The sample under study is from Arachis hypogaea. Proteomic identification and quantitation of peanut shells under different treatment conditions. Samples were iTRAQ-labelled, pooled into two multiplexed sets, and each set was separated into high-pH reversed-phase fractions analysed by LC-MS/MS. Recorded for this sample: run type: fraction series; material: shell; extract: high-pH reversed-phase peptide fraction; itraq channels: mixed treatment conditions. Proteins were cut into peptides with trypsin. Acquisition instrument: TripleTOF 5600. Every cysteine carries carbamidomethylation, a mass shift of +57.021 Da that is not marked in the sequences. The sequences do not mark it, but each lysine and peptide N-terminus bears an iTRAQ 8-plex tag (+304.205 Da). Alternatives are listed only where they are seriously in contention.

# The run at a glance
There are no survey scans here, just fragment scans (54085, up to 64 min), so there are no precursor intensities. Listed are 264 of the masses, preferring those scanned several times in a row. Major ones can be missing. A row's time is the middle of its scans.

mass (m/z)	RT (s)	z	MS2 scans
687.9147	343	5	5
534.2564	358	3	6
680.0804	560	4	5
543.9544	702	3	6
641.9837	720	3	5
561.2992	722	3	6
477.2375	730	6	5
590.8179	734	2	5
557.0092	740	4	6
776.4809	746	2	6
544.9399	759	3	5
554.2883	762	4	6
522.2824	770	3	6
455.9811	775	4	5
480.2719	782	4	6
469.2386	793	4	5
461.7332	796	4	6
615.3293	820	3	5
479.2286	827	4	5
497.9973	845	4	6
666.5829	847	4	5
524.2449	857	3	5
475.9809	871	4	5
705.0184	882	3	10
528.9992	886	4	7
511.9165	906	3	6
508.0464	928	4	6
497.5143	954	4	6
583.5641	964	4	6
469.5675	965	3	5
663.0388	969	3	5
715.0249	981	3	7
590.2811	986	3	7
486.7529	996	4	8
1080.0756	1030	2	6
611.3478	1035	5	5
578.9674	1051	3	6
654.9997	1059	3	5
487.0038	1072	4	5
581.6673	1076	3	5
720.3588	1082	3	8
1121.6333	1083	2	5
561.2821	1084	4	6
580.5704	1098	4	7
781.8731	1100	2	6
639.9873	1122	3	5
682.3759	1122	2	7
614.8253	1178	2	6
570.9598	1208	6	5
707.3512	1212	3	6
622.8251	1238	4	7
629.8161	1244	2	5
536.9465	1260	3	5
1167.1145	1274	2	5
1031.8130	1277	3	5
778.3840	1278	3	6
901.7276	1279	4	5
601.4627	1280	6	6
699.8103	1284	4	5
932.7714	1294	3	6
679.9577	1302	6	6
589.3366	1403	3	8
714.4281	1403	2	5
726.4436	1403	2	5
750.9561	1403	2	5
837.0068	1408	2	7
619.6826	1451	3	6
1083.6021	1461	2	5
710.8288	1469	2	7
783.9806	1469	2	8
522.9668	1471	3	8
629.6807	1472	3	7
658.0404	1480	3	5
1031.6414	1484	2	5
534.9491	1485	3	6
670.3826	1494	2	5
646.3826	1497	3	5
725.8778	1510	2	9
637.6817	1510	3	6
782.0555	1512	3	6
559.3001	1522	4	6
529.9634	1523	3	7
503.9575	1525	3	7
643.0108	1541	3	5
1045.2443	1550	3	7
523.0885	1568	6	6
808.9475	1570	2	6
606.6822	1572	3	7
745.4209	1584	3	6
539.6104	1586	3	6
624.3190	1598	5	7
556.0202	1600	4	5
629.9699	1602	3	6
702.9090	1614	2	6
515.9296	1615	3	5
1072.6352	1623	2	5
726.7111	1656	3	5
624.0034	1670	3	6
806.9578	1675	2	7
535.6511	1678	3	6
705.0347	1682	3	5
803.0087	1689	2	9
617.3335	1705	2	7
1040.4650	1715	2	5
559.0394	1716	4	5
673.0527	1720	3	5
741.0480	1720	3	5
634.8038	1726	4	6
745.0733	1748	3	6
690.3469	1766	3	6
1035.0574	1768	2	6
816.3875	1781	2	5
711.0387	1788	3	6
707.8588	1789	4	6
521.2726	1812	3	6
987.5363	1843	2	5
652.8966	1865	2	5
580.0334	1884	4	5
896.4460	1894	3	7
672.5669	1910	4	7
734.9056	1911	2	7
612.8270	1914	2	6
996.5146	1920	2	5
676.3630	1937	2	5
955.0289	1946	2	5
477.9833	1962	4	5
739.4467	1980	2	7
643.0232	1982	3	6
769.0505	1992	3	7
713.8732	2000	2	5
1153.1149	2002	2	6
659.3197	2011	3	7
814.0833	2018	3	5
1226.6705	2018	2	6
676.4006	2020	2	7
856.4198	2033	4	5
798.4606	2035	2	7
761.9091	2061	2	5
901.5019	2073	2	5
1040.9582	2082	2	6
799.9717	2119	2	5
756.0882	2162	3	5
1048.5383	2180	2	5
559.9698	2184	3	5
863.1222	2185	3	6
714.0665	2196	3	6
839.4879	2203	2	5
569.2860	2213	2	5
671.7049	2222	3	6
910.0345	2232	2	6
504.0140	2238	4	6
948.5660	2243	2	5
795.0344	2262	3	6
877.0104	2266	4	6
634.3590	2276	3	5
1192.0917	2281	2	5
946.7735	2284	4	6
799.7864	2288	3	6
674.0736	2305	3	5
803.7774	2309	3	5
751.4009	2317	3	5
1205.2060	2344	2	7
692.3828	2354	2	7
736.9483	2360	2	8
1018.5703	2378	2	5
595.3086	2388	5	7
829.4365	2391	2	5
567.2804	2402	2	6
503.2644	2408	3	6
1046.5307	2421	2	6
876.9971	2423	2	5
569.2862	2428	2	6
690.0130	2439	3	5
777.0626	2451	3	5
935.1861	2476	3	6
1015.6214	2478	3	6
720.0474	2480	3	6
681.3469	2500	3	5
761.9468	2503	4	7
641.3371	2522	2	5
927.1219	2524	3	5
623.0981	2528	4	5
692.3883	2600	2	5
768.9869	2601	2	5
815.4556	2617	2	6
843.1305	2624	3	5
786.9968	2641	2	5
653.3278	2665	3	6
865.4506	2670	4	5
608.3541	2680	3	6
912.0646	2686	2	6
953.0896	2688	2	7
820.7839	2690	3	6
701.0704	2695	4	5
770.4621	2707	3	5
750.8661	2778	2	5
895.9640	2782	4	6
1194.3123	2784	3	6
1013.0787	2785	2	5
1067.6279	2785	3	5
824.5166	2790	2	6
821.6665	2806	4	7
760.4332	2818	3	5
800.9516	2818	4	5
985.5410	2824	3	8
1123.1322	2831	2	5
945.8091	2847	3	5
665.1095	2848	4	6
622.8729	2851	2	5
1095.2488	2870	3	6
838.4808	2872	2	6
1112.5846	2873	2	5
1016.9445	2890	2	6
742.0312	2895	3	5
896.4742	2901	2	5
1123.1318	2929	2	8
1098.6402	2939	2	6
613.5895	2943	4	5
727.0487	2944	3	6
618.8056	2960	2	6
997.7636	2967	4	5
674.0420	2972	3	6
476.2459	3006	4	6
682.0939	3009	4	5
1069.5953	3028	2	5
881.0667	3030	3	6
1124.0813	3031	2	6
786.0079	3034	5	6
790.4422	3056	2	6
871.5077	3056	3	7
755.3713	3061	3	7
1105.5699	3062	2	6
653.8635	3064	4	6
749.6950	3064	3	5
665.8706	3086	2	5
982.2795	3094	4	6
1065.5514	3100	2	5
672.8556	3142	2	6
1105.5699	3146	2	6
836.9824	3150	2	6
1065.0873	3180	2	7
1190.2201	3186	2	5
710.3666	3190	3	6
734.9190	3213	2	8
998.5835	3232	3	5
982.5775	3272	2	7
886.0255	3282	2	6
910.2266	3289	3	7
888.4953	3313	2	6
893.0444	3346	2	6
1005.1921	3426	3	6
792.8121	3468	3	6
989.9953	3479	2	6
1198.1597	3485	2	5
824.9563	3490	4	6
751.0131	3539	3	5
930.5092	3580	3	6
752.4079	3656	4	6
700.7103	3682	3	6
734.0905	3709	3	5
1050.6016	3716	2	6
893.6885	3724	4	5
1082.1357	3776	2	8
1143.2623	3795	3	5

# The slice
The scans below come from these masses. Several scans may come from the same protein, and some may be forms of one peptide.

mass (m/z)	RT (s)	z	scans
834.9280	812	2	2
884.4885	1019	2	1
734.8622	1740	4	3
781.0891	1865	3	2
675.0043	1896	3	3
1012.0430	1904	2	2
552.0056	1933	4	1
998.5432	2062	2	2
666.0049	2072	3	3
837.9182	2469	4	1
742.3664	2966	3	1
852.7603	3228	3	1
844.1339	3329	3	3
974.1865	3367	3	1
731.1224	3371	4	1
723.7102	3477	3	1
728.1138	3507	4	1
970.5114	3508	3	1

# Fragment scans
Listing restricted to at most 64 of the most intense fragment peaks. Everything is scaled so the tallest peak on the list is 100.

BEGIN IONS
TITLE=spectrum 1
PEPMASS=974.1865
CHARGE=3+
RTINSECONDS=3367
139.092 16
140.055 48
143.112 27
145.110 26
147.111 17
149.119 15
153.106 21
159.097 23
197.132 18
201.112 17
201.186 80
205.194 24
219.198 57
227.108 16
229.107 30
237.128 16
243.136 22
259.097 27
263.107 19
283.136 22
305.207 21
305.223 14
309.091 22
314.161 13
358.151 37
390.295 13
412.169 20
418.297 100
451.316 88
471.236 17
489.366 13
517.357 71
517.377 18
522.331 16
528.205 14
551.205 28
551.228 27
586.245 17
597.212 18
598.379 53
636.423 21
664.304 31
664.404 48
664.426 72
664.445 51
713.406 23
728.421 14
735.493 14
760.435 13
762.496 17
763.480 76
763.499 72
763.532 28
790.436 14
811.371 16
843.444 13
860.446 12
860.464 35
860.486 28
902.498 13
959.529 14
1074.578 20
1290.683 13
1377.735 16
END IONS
Possible identities:
1. LVFVPEDGESPMELDVFNFK - probable
Ions assigned:
b1+ 418.297
y1+ 451.316
b4+ 763.499
b3+ 664.426
b2+ 517.357
y2+ 598.379
b10+ 1377.735
b9+ 1290.683
a2+ 489.366
a1+ 390.295

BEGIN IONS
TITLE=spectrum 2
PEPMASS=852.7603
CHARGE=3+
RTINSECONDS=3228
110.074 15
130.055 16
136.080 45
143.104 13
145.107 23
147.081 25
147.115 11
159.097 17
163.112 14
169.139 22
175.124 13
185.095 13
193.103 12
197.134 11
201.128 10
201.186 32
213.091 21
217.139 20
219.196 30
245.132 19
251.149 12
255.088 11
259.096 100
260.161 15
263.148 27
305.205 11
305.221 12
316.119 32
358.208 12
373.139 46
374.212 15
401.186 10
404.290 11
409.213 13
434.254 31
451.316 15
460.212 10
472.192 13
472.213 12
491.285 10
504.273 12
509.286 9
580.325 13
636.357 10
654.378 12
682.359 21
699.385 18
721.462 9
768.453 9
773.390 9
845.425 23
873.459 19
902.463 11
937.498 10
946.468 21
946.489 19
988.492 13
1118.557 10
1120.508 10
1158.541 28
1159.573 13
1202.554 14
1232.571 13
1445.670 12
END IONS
Possible identities:
1. ETFYTPDPVVGYTDYPFLQ - probable
Ions assigned:
b1+ 434.254
b7+ 1158.541
b4+ 845.425
b3+ 682.359
b5+ 946.489
y2+ 260.161
y10+ 1202.554
y4+ 504.273
a3+ 654.378

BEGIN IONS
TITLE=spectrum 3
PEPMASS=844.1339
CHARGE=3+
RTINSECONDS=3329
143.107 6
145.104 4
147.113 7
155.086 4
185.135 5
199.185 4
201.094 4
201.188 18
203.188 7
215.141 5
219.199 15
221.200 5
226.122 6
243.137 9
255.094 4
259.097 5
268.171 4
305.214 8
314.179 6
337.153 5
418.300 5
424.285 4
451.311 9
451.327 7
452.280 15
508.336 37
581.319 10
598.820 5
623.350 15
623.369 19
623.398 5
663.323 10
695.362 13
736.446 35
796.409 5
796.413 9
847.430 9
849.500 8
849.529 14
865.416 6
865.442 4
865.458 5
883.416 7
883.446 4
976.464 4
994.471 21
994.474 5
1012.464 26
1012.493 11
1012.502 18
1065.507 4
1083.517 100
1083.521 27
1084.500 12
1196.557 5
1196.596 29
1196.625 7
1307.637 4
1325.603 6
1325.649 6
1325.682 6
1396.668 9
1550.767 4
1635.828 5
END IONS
Possible identities:
1. FENTSEALEAATLLIDGK - confident
Ions assigned:
y2+ 508.336
y4+ 736.446
b8+ 1196.596
b7+ 1083.521
y3+ 623.369
b1+ 452.280
y5+ 849.529
b3+ 695.362
b6+ 1012.493
b2+ 581.319
b4+ 796.413
y1+ 451.311
b10+ 1396.668
b9+ 1325.649
b6-H2O+ 994.474
b12-H2O+ 1550.767
b7-H2O+ 1065.507
b9-H2O+ 1307.637
a1+ 424.285
b5-H2O+ 865.442
b5+ 883.446

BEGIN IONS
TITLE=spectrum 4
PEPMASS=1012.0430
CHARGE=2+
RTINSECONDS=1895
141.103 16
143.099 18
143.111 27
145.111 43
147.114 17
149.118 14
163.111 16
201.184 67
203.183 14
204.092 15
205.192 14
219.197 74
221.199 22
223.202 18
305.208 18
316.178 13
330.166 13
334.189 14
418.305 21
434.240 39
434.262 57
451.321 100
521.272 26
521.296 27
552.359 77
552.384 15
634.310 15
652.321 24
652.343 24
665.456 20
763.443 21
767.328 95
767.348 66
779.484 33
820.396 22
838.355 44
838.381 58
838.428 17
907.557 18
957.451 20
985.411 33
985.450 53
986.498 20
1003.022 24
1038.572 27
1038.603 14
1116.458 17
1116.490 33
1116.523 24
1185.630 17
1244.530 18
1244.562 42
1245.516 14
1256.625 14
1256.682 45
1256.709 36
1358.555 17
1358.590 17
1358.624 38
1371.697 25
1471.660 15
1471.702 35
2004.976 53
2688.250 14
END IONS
Possible identities:
1. ESMDAFMQNITK - confident
Ions assigned:
y1+ 451.321
y2+ 552.359
b4+ 767.348
b5+ 838.381
b1+ 434.262
b6+ 985.450
b8+ 1244.562
y8+ 1256.709
b10+ 1471.702
y4+ 779.484
b7+ 1116.490
b2+ 521.296
y9+ 1371.697
b3+ 652.321
prec-H2O++ 1003.022
b5-H2O+ 820.396
y3+ 665.456
y5+ 907.557
b9+ 1358.590
b3-H2O+ 634.310
y6+ 1038.603

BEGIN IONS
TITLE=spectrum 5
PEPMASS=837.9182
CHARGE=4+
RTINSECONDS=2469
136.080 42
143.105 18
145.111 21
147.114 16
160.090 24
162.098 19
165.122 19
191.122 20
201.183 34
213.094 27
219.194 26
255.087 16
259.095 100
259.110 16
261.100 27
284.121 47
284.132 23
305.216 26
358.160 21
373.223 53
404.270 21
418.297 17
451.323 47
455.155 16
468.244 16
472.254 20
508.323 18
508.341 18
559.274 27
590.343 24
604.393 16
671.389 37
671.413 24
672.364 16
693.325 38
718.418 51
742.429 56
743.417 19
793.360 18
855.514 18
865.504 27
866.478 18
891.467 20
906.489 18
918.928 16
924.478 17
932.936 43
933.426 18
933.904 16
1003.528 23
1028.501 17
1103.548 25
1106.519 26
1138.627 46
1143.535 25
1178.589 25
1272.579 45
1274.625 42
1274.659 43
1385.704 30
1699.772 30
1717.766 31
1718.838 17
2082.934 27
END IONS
Possible identities:
1. GEVVSN[+0.9840]HDELMSNFFAQPDALAYGK - probable
Ions assigned:
y4+ 742.429
y1+ 451.323
int PDA 284.121
y8+ 1138.627
b9+ 1272.579
b14++ 932.936
b13+ 1717.766
b10+ 1385.704
b13-H2O+ 1699.772
b16+ 2082.934
b8+ 1143.535
y17++ 1103.548
b3+ 590.343
y3+ 671.413
int DEL 358.160
b6+ 891.467
b12-H2O++ 793.360
y2+ 508.341
y5+ 855.514
int PDALA 468.244

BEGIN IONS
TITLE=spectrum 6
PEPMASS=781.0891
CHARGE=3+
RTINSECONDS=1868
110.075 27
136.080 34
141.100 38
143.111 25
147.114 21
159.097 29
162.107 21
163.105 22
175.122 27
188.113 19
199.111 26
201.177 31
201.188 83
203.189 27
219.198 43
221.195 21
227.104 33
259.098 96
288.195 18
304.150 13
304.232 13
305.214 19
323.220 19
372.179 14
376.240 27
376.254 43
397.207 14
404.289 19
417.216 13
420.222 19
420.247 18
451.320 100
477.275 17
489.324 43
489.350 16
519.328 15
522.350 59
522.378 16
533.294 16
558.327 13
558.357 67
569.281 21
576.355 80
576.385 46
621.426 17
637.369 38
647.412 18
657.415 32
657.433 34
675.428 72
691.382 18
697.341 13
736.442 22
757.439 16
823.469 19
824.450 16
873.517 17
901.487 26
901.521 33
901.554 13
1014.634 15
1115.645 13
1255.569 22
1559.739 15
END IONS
Possible identities:
1. ALSVPELTQQM[+15.9949]WDAK - confident
Ions assigned:
y1+ 451.320
b3+ 576.355
b4+ 675.428
b3-H2O+ 558.357
y2+ 522.350
b2+ 489.324
b1+ 376.254
y3+ 637.369
b6+ 901.521
b4-H2O+ 657.415
y4+ 823.469
int PELTQQ 697.341
b8+ 1115.645

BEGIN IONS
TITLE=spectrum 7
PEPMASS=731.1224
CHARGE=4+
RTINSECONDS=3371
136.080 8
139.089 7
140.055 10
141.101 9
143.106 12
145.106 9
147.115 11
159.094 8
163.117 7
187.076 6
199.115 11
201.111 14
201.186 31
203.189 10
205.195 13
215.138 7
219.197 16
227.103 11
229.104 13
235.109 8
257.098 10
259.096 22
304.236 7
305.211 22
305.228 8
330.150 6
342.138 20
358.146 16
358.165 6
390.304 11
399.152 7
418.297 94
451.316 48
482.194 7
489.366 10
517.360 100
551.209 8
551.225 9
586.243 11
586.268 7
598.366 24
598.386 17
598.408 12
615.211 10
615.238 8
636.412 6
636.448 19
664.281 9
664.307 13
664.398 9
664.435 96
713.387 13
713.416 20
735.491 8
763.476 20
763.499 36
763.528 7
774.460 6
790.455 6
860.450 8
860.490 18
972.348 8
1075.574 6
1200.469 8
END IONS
Possible identities:
1. LVFVPEDGESPMELDVFDFK - probable
Ions assigned:
b2+ 517.360
b3+ 664.435
b1+ 418.297
y1+ 451.316
b4+ 763.499
cleaved tag 305.211
y3+ 713.416
a3+ 636.448
y4+ 860.490
y2+ 598.386
a1+ 390.304
int PE 227.103
a2+ 489.366
int PEDG 399.152

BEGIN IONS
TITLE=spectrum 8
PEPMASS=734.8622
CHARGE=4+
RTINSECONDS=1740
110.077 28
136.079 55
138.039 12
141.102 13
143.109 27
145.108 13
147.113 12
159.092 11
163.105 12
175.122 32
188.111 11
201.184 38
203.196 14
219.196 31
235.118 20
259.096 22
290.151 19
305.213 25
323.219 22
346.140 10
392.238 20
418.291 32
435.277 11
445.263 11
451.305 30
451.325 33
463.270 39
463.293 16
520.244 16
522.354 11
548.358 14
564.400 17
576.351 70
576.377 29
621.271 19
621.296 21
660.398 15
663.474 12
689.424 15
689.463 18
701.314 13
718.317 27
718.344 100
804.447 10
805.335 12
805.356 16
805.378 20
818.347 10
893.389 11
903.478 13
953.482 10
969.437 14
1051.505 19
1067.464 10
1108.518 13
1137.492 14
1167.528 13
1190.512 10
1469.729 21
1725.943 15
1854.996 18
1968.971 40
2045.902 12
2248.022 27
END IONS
Possible identities:
1. SALLNSFISRPYAENYSPTTEDR at M+1 - unlikely
2. SALLN[+0.9840]SFISRPYAENYSPTTEDR - unlikely
3. SALLNSFISRPYAEN[+0.9840]YSPTTEDR - unlikely
Ions assigned, assuming the first:
y6+ 718.344
imm. Y 136.079
y1+ 175.122
b3+ 576.377
y5+ 621.296
b1+ 392.238
y7+ 805.378
y2+ 290.151
b4+ 689.463
y4+ 520.244
b2+ 463.293
y6-NH3+ 701.314

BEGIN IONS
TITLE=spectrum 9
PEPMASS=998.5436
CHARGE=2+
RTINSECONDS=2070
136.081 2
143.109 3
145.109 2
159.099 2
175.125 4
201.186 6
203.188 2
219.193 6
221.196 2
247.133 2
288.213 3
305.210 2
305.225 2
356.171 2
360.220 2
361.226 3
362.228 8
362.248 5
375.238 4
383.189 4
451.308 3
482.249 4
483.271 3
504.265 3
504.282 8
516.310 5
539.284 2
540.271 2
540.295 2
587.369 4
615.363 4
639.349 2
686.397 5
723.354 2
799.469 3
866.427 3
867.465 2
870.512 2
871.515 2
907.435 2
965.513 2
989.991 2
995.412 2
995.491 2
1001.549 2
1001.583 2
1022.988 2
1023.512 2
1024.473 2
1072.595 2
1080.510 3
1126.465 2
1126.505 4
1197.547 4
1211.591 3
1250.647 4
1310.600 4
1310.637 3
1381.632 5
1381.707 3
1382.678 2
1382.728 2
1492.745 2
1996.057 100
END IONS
Possible identities:
1. GPGVALAMYNVDESIR - probable
Ions assigned:
prec+ 1996.057
b1+ 362.228
y4+ 504.282
b3+ 516.310
y3+ 375.238
y9+ 1126.505
y10+ 1197.547
y11+ 1310.637
b8+ 1001.583
y8+ 995.491

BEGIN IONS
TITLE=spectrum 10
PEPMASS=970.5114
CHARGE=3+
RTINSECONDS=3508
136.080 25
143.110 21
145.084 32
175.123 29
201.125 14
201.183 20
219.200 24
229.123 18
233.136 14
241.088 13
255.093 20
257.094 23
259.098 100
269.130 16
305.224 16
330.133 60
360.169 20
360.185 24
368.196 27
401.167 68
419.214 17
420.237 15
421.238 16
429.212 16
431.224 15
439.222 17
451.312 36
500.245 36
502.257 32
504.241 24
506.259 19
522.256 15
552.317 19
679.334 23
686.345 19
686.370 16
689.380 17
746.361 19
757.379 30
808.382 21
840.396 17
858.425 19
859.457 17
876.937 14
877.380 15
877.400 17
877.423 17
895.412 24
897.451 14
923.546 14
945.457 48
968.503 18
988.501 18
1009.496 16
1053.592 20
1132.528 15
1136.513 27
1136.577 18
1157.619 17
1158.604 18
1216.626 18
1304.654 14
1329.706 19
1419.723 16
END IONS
Possible identities:
1. DMQESIQQNLNFVLSTAPIWDR - probable
Ions assigned:
b5+ 895.412
b3+ 679.334
b4+ 808.382
b7+ 1136.577
b5-H2O+ 877.400
y10+ 1157.619
y5+ 686.370
b1+ 420.237

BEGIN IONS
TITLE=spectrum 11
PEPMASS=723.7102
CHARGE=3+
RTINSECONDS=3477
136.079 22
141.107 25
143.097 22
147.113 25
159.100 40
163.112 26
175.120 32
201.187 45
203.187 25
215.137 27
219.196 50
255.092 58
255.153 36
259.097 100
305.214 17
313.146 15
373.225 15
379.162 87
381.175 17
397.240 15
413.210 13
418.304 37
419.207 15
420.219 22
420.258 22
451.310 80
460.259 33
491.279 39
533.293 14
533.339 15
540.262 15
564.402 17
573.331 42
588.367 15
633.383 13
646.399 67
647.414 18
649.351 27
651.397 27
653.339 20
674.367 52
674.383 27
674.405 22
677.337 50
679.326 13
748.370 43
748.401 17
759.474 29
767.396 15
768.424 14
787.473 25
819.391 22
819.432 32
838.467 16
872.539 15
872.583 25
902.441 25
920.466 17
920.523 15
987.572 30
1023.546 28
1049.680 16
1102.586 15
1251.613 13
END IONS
Possible identities:
1. DAWAATFDSLLTLSTPR - confident
Ions assigned:
y5+ 573.331
b2+ 491.279
y4+ 460.259
b5+ 819.432
y1+ 175.120
y9+ 987.572
a3+ 649.351
y6+ 674.383
y7+ 787.473
b4+ 748.401
b6+ 920.466
cleaved tag 305.214
y3+ 373.225
b9-H2O+ 1251.613

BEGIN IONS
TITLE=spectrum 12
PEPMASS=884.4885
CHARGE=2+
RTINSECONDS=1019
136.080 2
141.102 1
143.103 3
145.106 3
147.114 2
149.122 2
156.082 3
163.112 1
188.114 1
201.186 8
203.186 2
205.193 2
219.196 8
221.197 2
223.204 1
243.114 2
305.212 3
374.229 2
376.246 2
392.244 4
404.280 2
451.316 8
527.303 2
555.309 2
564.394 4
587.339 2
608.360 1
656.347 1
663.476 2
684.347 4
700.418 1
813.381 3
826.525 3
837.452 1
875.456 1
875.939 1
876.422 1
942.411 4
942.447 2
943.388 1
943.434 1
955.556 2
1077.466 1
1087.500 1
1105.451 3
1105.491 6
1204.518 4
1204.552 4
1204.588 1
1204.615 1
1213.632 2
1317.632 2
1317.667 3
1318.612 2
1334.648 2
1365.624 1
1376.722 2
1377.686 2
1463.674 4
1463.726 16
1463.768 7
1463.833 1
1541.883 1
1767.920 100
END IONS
Possible identities:
1. SYEEEYVLK - confident
Ions assigned:
y1+ 451.316
b6+ 1105.491
b7+ 1204.552
b1+ 392.244
b3+ 684.347
y2+ 564.394
b8+ 1317.667
b4+ 813.381
y4+ 826.525
cleaved tag 305.212
a2+ 527.303
y3+ 663.476
b2+ 555.309
b5+ 942.447
y8+ 1376.722
b6-H2O+ 1087.500
a3+ 656.347

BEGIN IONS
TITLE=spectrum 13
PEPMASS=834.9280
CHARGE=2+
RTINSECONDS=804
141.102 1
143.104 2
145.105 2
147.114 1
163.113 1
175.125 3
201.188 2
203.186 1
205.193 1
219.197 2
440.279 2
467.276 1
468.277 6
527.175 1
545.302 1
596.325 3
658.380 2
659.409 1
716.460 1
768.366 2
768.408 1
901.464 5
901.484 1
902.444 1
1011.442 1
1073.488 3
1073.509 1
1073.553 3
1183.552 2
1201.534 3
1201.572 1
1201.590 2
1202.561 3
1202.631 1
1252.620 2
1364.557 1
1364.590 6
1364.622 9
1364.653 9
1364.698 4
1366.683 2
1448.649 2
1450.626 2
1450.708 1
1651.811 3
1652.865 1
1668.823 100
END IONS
Possible identities:
1. YQGDNELQLER - probable
Ions assigned:
b1+ 468.277
b2+ 596.325
b4+ 768.366
y10-H2O+ 1183.552
y5+ 658.380
b8+ 1252.620
a1+ 440.279
y7+ 901.484
y9+ 1073.509
y10+ 1201.572
y4+ 545.302

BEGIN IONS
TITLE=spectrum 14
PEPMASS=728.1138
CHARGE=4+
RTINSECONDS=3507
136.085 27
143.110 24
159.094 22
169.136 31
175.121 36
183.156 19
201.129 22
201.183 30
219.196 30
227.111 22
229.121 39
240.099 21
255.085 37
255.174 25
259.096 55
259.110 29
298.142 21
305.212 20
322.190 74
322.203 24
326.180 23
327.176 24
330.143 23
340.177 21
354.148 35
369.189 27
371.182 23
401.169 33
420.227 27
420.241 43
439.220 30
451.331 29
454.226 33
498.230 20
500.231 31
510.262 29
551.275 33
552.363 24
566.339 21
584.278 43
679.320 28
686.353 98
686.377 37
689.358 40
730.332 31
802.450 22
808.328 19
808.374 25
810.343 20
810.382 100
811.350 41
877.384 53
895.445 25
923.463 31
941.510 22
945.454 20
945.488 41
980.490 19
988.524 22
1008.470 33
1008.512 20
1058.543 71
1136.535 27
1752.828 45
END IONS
The same neutral mass as scan 10, in a different charge state and at about the same time. Recurring here: scan 10's b1+, b3+ and b4+.
Possible identities:
1. DMQESIQQNLNFVLSTAPIWDR - probable
Ions assigned:
y5+ 686.353
y9+ 1058.543
b5-H2O+ 877.384
b12+ 1752.828
b1+ 420.241
y8+ 945.488
y1+ 175.121
b2+ 551.275
b3+ 679.320
b7+ 1136.535
b4+ 808.374
imm. W 159.094
cleaved tag 305.212
b6+ 1008.512
a6+ 980.490

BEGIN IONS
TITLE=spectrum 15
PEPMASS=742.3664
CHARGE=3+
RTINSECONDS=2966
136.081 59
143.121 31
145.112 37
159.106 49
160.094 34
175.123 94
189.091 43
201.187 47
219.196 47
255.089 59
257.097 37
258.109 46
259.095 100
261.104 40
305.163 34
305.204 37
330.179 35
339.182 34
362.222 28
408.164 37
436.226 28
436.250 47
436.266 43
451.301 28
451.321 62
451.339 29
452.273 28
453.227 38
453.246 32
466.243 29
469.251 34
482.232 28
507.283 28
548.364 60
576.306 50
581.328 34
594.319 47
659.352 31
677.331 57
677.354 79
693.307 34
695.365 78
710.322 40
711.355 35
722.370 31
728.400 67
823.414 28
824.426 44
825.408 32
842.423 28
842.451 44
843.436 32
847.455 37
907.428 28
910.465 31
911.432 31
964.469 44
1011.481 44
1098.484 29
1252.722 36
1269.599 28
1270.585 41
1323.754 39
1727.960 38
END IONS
Possible identities:
1. MASTFIGNSTSIQEMFR at M+1 - possible
2. MASTFIGN[+0.9840]STSIQEMFR - unlikely
Ions assigned, assuming the first:
b4-H2O+ 677.354
b4+ 695.365
b3-H2O+ 576.306
b1+ 436.250
b3+ 594.319
b5-H2O+ 824.426
b5+ 842.451
y8+ 1011.481
y5+ 710.322
y3+ 453.227
y2-NH3+ 305.163
y5-NH3+ 693.307
b2+ 507.283
y11+ 1269.599
y6+ 823.414

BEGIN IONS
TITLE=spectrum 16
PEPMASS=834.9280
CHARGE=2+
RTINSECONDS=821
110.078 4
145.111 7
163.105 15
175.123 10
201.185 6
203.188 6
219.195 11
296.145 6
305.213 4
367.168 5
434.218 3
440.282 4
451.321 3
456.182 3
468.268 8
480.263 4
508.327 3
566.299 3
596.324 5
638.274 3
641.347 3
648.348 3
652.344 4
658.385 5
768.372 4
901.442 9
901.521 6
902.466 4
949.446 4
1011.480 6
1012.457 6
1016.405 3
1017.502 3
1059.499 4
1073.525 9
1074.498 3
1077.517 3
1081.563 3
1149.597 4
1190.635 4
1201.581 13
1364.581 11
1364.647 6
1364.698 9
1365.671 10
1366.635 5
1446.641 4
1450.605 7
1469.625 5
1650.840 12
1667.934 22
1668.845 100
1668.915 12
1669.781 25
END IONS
The same precursor as scan 13 and at about the same time. Shared peaks include scan 13's b1+, b2+, b4+, y5+, y9+ and y10+.
Possible identities:
1. YQGDNELQLER - probable
Ions assigned:
y10+ 1201.581
b9+ 1365.671
y9+ 1073.525
b1+ 468.268
b6+ 1011.480
y5+ 658.385
b2+ 596.324
b4+ 768.372
a1+ 440.282
y5-NH3+ 641.347

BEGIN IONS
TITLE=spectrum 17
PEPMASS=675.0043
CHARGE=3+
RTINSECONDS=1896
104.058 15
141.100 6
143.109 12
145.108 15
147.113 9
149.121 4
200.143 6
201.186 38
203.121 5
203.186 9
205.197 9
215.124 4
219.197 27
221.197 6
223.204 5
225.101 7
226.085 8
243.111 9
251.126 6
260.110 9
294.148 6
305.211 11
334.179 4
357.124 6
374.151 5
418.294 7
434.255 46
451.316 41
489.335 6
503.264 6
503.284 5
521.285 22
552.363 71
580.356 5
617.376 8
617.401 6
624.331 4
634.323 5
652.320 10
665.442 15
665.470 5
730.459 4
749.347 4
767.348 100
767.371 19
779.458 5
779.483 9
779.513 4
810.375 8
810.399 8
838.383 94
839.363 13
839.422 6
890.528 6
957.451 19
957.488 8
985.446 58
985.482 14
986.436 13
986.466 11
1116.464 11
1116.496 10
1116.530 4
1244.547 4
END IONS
Same neutral mass as scan 4, at another charge and at about the same time. Shared peaks include scan 4's b5+, b6+, b7+, b8+, y1+, y2+, y3+ and y4+.
Possible identities:
1. ESMDAFMQNITK - confident
Ions assigned:
b4+ 767.348
b5+ 838.383
y2+ 552.363
b6+ 985.446
b1+ 434.255
y1+ 451.316
b2+ 521.285
a6+ 957.451
y3+ 665.442
cleaved tag 305.211
b3+ 652.320
b7+ 1116.496
y4+ 779.483
y5-NH3+ 890.528
b3-H2O+ 634.323
b2-H2O+ 503.284
b4-H2O+ 749.347
a3+ 624.331
b8+ 1244.547

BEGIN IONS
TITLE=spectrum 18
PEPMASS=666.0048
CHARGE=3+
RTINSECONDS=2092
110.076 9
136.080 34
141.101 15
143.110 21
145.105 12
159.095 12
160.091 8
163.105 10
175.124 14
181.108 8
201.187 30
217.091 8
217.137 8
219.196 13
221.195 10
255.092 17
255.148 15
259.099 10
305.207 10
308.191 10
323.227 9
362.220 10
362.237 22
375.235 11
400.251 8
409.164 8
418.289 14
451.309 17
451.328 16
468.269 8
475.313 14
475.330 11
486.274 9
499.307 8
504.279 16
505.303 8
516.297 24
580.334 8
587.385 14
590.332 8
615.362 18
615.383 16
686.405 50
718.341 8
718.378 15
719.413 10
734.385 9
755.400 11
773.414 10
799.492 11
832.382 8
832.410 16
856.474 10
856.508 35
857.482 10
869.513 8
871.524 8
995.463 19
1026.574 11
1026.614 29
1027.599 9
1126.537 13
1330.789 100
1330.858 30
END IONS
The same neutral mass as scan 9, in a different charge state and at about the same time. Recurring here: that scan's b1+, y3+ and y4+.
Possible identities:
1. GPGVALAMYNVDESIR - confident
Ions assigned:
b5+ 686.405
b1+ 362.237
y8+ 995.463
y7+ 832.410
y4+ 504.279
b4+ 615.383
y6+ 718.378
a4+ 587.385
y9+ 1126.537
b6+ 799.492
y3+ 375.235
y4-H2O+ 486.274

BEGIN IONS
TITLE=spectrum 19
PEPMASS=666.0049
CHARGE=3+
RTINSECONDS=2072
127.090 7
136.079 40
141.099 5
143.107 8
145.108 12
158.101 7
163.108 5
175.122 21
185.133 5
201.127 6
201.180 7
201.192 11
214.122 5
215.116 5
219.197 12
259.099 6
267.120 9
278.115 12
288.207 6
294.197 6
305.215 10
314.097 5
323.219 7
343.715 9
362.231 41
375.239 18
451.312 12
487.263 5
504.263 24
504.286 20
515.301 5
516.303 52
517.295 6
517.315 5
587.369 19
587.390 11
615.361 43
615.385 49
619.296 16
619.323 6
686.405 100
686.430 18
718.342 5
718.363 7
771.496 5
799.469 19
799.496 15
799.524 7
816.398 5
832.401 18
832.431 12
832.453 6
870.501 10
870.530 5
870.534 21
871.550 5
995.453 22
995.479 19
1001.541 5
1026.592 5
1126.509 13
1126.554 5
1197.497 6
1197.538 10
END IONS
Same precursor as scan 18 and at about the same time. Shared peaks include that scan's b1+, b4+, b5+, b6+, y3+, y4+, y6+ and y8+.
Possible identities:
1. GPGVALAMYNVDESIR - confident
Ions assigned:
b5+ 686.405
b3+ 516.303
b4+ 615.385
b1+ 362.231
y1+ 175.122
b7+ 870.534
y4+ 504.286
y8+ 995.479
y3+ 375.239
y5+ 619.296
b6+ 799.496
y9+ 1126.509
int YN 278.115
y7+ 832.431
y10+ 1197.538
y6+ 718.363
y2+ 288.207

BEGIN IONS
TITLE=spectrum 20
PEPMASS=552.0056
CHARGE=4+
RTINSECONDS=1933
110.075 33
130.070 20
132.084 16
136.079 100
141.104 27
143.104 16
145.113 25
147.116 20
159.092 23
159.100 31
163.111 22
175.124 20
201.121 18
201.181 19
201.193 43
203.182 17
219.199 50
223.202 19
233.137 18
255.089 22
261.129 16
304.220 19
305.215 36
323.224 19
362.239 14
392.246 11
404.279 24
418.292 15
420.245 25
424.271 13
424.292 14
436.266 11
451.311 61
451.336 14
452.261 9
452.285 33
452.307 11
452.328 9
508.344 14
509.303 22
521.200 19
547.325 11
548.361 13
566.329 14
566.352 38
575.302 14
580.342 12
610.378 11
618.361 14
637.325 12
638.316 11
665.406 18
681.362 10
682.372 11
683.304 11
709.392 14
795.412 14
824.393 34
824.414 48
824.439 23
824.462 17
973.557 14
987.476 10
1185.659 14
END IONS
Possible identities: unknown

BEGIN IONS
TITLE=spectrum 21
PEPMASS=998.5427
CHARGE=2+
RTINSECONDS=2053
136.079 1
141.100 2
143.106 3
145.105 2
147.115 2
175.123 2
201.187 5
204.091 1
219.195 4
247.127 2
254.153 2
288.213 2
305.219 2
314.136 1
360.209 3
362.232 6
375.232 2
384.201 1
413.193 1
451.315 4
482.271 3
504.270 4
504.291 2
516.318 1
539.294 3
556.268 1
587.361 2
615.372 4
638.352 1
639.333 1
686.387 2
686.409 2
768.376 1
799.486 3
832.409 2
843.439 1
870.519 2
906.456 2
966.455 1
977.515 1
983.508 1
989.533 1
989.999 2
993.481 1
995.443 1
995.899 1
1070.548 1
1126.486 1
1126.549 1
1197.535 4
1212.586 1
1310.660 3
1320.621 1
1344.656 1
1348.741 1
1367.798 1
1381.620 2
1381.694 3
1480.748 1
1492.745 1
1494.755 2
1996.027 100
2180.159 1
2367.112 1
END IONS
Same precursor as scan 9 and at about the same time. Recurring here: that scan's b1+, b3+, y3+, y4+, y10+ and y11+.
Possible identities:
1. GPGVALAMYNVDESIR - confident
Ions assigned:
prec+ 1996.027
b1+ 362.232
y4+ 504.270
b4+ 615.372
y10+ 1197.535
b6+ 799.486
y12+ 1381.694
y11+ 1310.660
b7+ 870.519
prec-NH3++ 989.999
y3+ 375.232
b5+ 686.409
y7+ 832.409
b3+ 516.318
y13+ 1480.748
prec-H2O++ 989.533
b12+ 1492.745

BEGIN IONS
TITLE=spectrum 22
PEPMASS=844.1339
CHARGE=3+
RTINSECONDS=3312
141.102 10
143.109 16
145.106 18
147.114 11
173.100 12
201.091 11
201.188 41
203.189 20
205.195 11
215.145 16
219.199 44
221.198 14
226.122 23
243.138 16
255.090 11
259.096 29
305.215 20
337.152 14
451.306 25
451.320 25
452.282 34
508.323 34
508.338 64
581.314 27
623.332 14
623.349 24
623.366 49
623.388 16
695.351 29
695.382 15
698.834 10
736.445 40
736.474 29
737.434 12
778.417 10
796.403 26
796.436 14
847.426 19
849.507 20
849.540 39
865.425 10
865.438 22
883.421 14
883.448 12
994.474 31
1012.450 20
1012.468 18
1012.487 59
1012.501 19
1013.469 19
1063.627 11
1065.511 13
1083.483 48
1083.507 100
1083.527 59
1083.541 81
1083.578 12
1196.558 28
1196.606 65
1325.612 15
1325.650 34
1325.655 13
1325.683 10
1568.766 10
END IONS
Same precursor as scan 3 and at about the same time. Recurring here: scan 3's b7+, b8+, b9+, y1+, y2+, y3+, y4+ and y5+.
Possible identities:
1. FENTSEALEAATLLIDGK - confident
Ions assigned:
b8+ 1196.606
y2+ 508.338
b7+ 1083.527
b6+ 1012.487
y3+ 623.366
y4+ 736.445
y5+ 849.540
b1+ 452.282
b6-H2O+ 994.474
b2+ 581.314
b4+ 796.403
y1+ 451.320
b5-H2O+ 865.438
cleaved tag 305.215
b9+ 1325.655
b7-H2O+ 1065.511
b5+ 883.448
b4-H2O+ 778.417
b12+ 1568.766

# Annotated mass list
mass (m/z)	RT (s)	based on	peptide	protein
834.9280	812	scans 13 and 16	YQGDNELQLER	a variant or close relative of Tubulin beta chain (A0A444XW61)
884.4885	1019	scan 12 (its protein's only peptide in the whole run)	SYEEEYVLK	2Fe-2S ferredoxin-type domain-containing protein (A0A444XE35) (rests on one peptide)
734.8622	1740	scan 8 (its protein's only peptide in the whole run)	SALLNSFISRPYAENYSPTTEDR at M+1 (only a guess)	Mitochondrial Rho GTPase (A0A6B9V6X6), if the peptide is right (rests on one peptide)
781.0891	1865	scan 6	ALSVPELTQQM[+15.9949]WDAK	a variant or close relative of Tubulin beta chain (A0A444XW61)
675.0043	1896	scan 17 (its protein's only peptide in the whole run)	ESMDAFMQNITK	argininosuccinate synthase (A0A444ZK96) (rests on one peptide)
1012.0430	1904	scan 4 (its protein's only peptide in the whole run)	ESMDAFMQNITK	argininosuccinate synthase (A0A444ZK96) (rests on one peptide)
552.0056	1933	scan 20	unassigned	-
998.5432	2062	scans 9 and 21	GPGVALAMYNVDESIR	Isocitrate dehydrogenase [NADP] (A0A444YZ62)
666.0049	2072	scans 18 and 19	GPGVALAMYNVDESIR	Isocitrate dehydrogenase [NADP] (A0A444YZ62)
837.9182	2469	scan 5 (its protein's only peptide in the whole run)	GEVVSN[+0.9840]HDELMSNFFAQPDALAYGK	Glucose-6-phosphate isomerase (A0A444X813) (rests on one peptide)
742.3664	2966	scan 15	MASTFIGNSTSIQEMFR at M+1 (modification uncertain)	Tubulin beta chain (A0A444XW61)
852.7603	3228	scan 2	ETFYTPDPVVGYTDYPFLQ	NADH:flavin oxidoreductase/NADH oxidase N-terminal domain-containing protein (A0A445CWS4)
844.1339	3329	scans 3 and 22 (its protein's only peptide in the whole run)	FENTSEALEAATLLIDGK	Nop domain-containing protein (A0A445A8J7) (rests on one peptide)
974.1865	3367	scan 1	LVFVPEDGESPMELDVFNFK	a variant or close relative of Isocitrate dehydrogenase [NADP] (A0A444YZ62)
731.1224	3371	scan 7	LVFVPEDGESPMELDVFDFK	Isocitrate dehydrogenase [NADP] (A0A444YZ62)
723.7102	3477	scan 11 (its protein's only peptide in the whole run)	DAWAATFDSLLTLSTPR	Non-specific phospholipase (A0A445BND3) (rests on one peptide)
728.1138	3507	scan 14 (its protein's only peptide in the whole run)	DMQESIQQNLNFVLSTAPIWDR	NERD domain-containing protein (A0A445D712) (rests on one peptide)
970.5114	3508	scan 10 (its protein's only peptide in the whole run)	DMQESIQQNLNFVLSTAPIWDR	NERD domain-containing protein (A0A445D712) (rests on one peptide)

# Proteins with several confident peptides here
- Scans 1, 7, 9, 18, 19 and 21: 3 peptides of Isocitrate dehydrogenase [NADP] (Ahy_B05g074517, A0A444YZ62) or of its close relatives.
- Scans 6, 13, 15 and 16: 3 peptides of Tubulin beta chain (Ahy_B09g100240, A0A444XW61) or of its close relatives.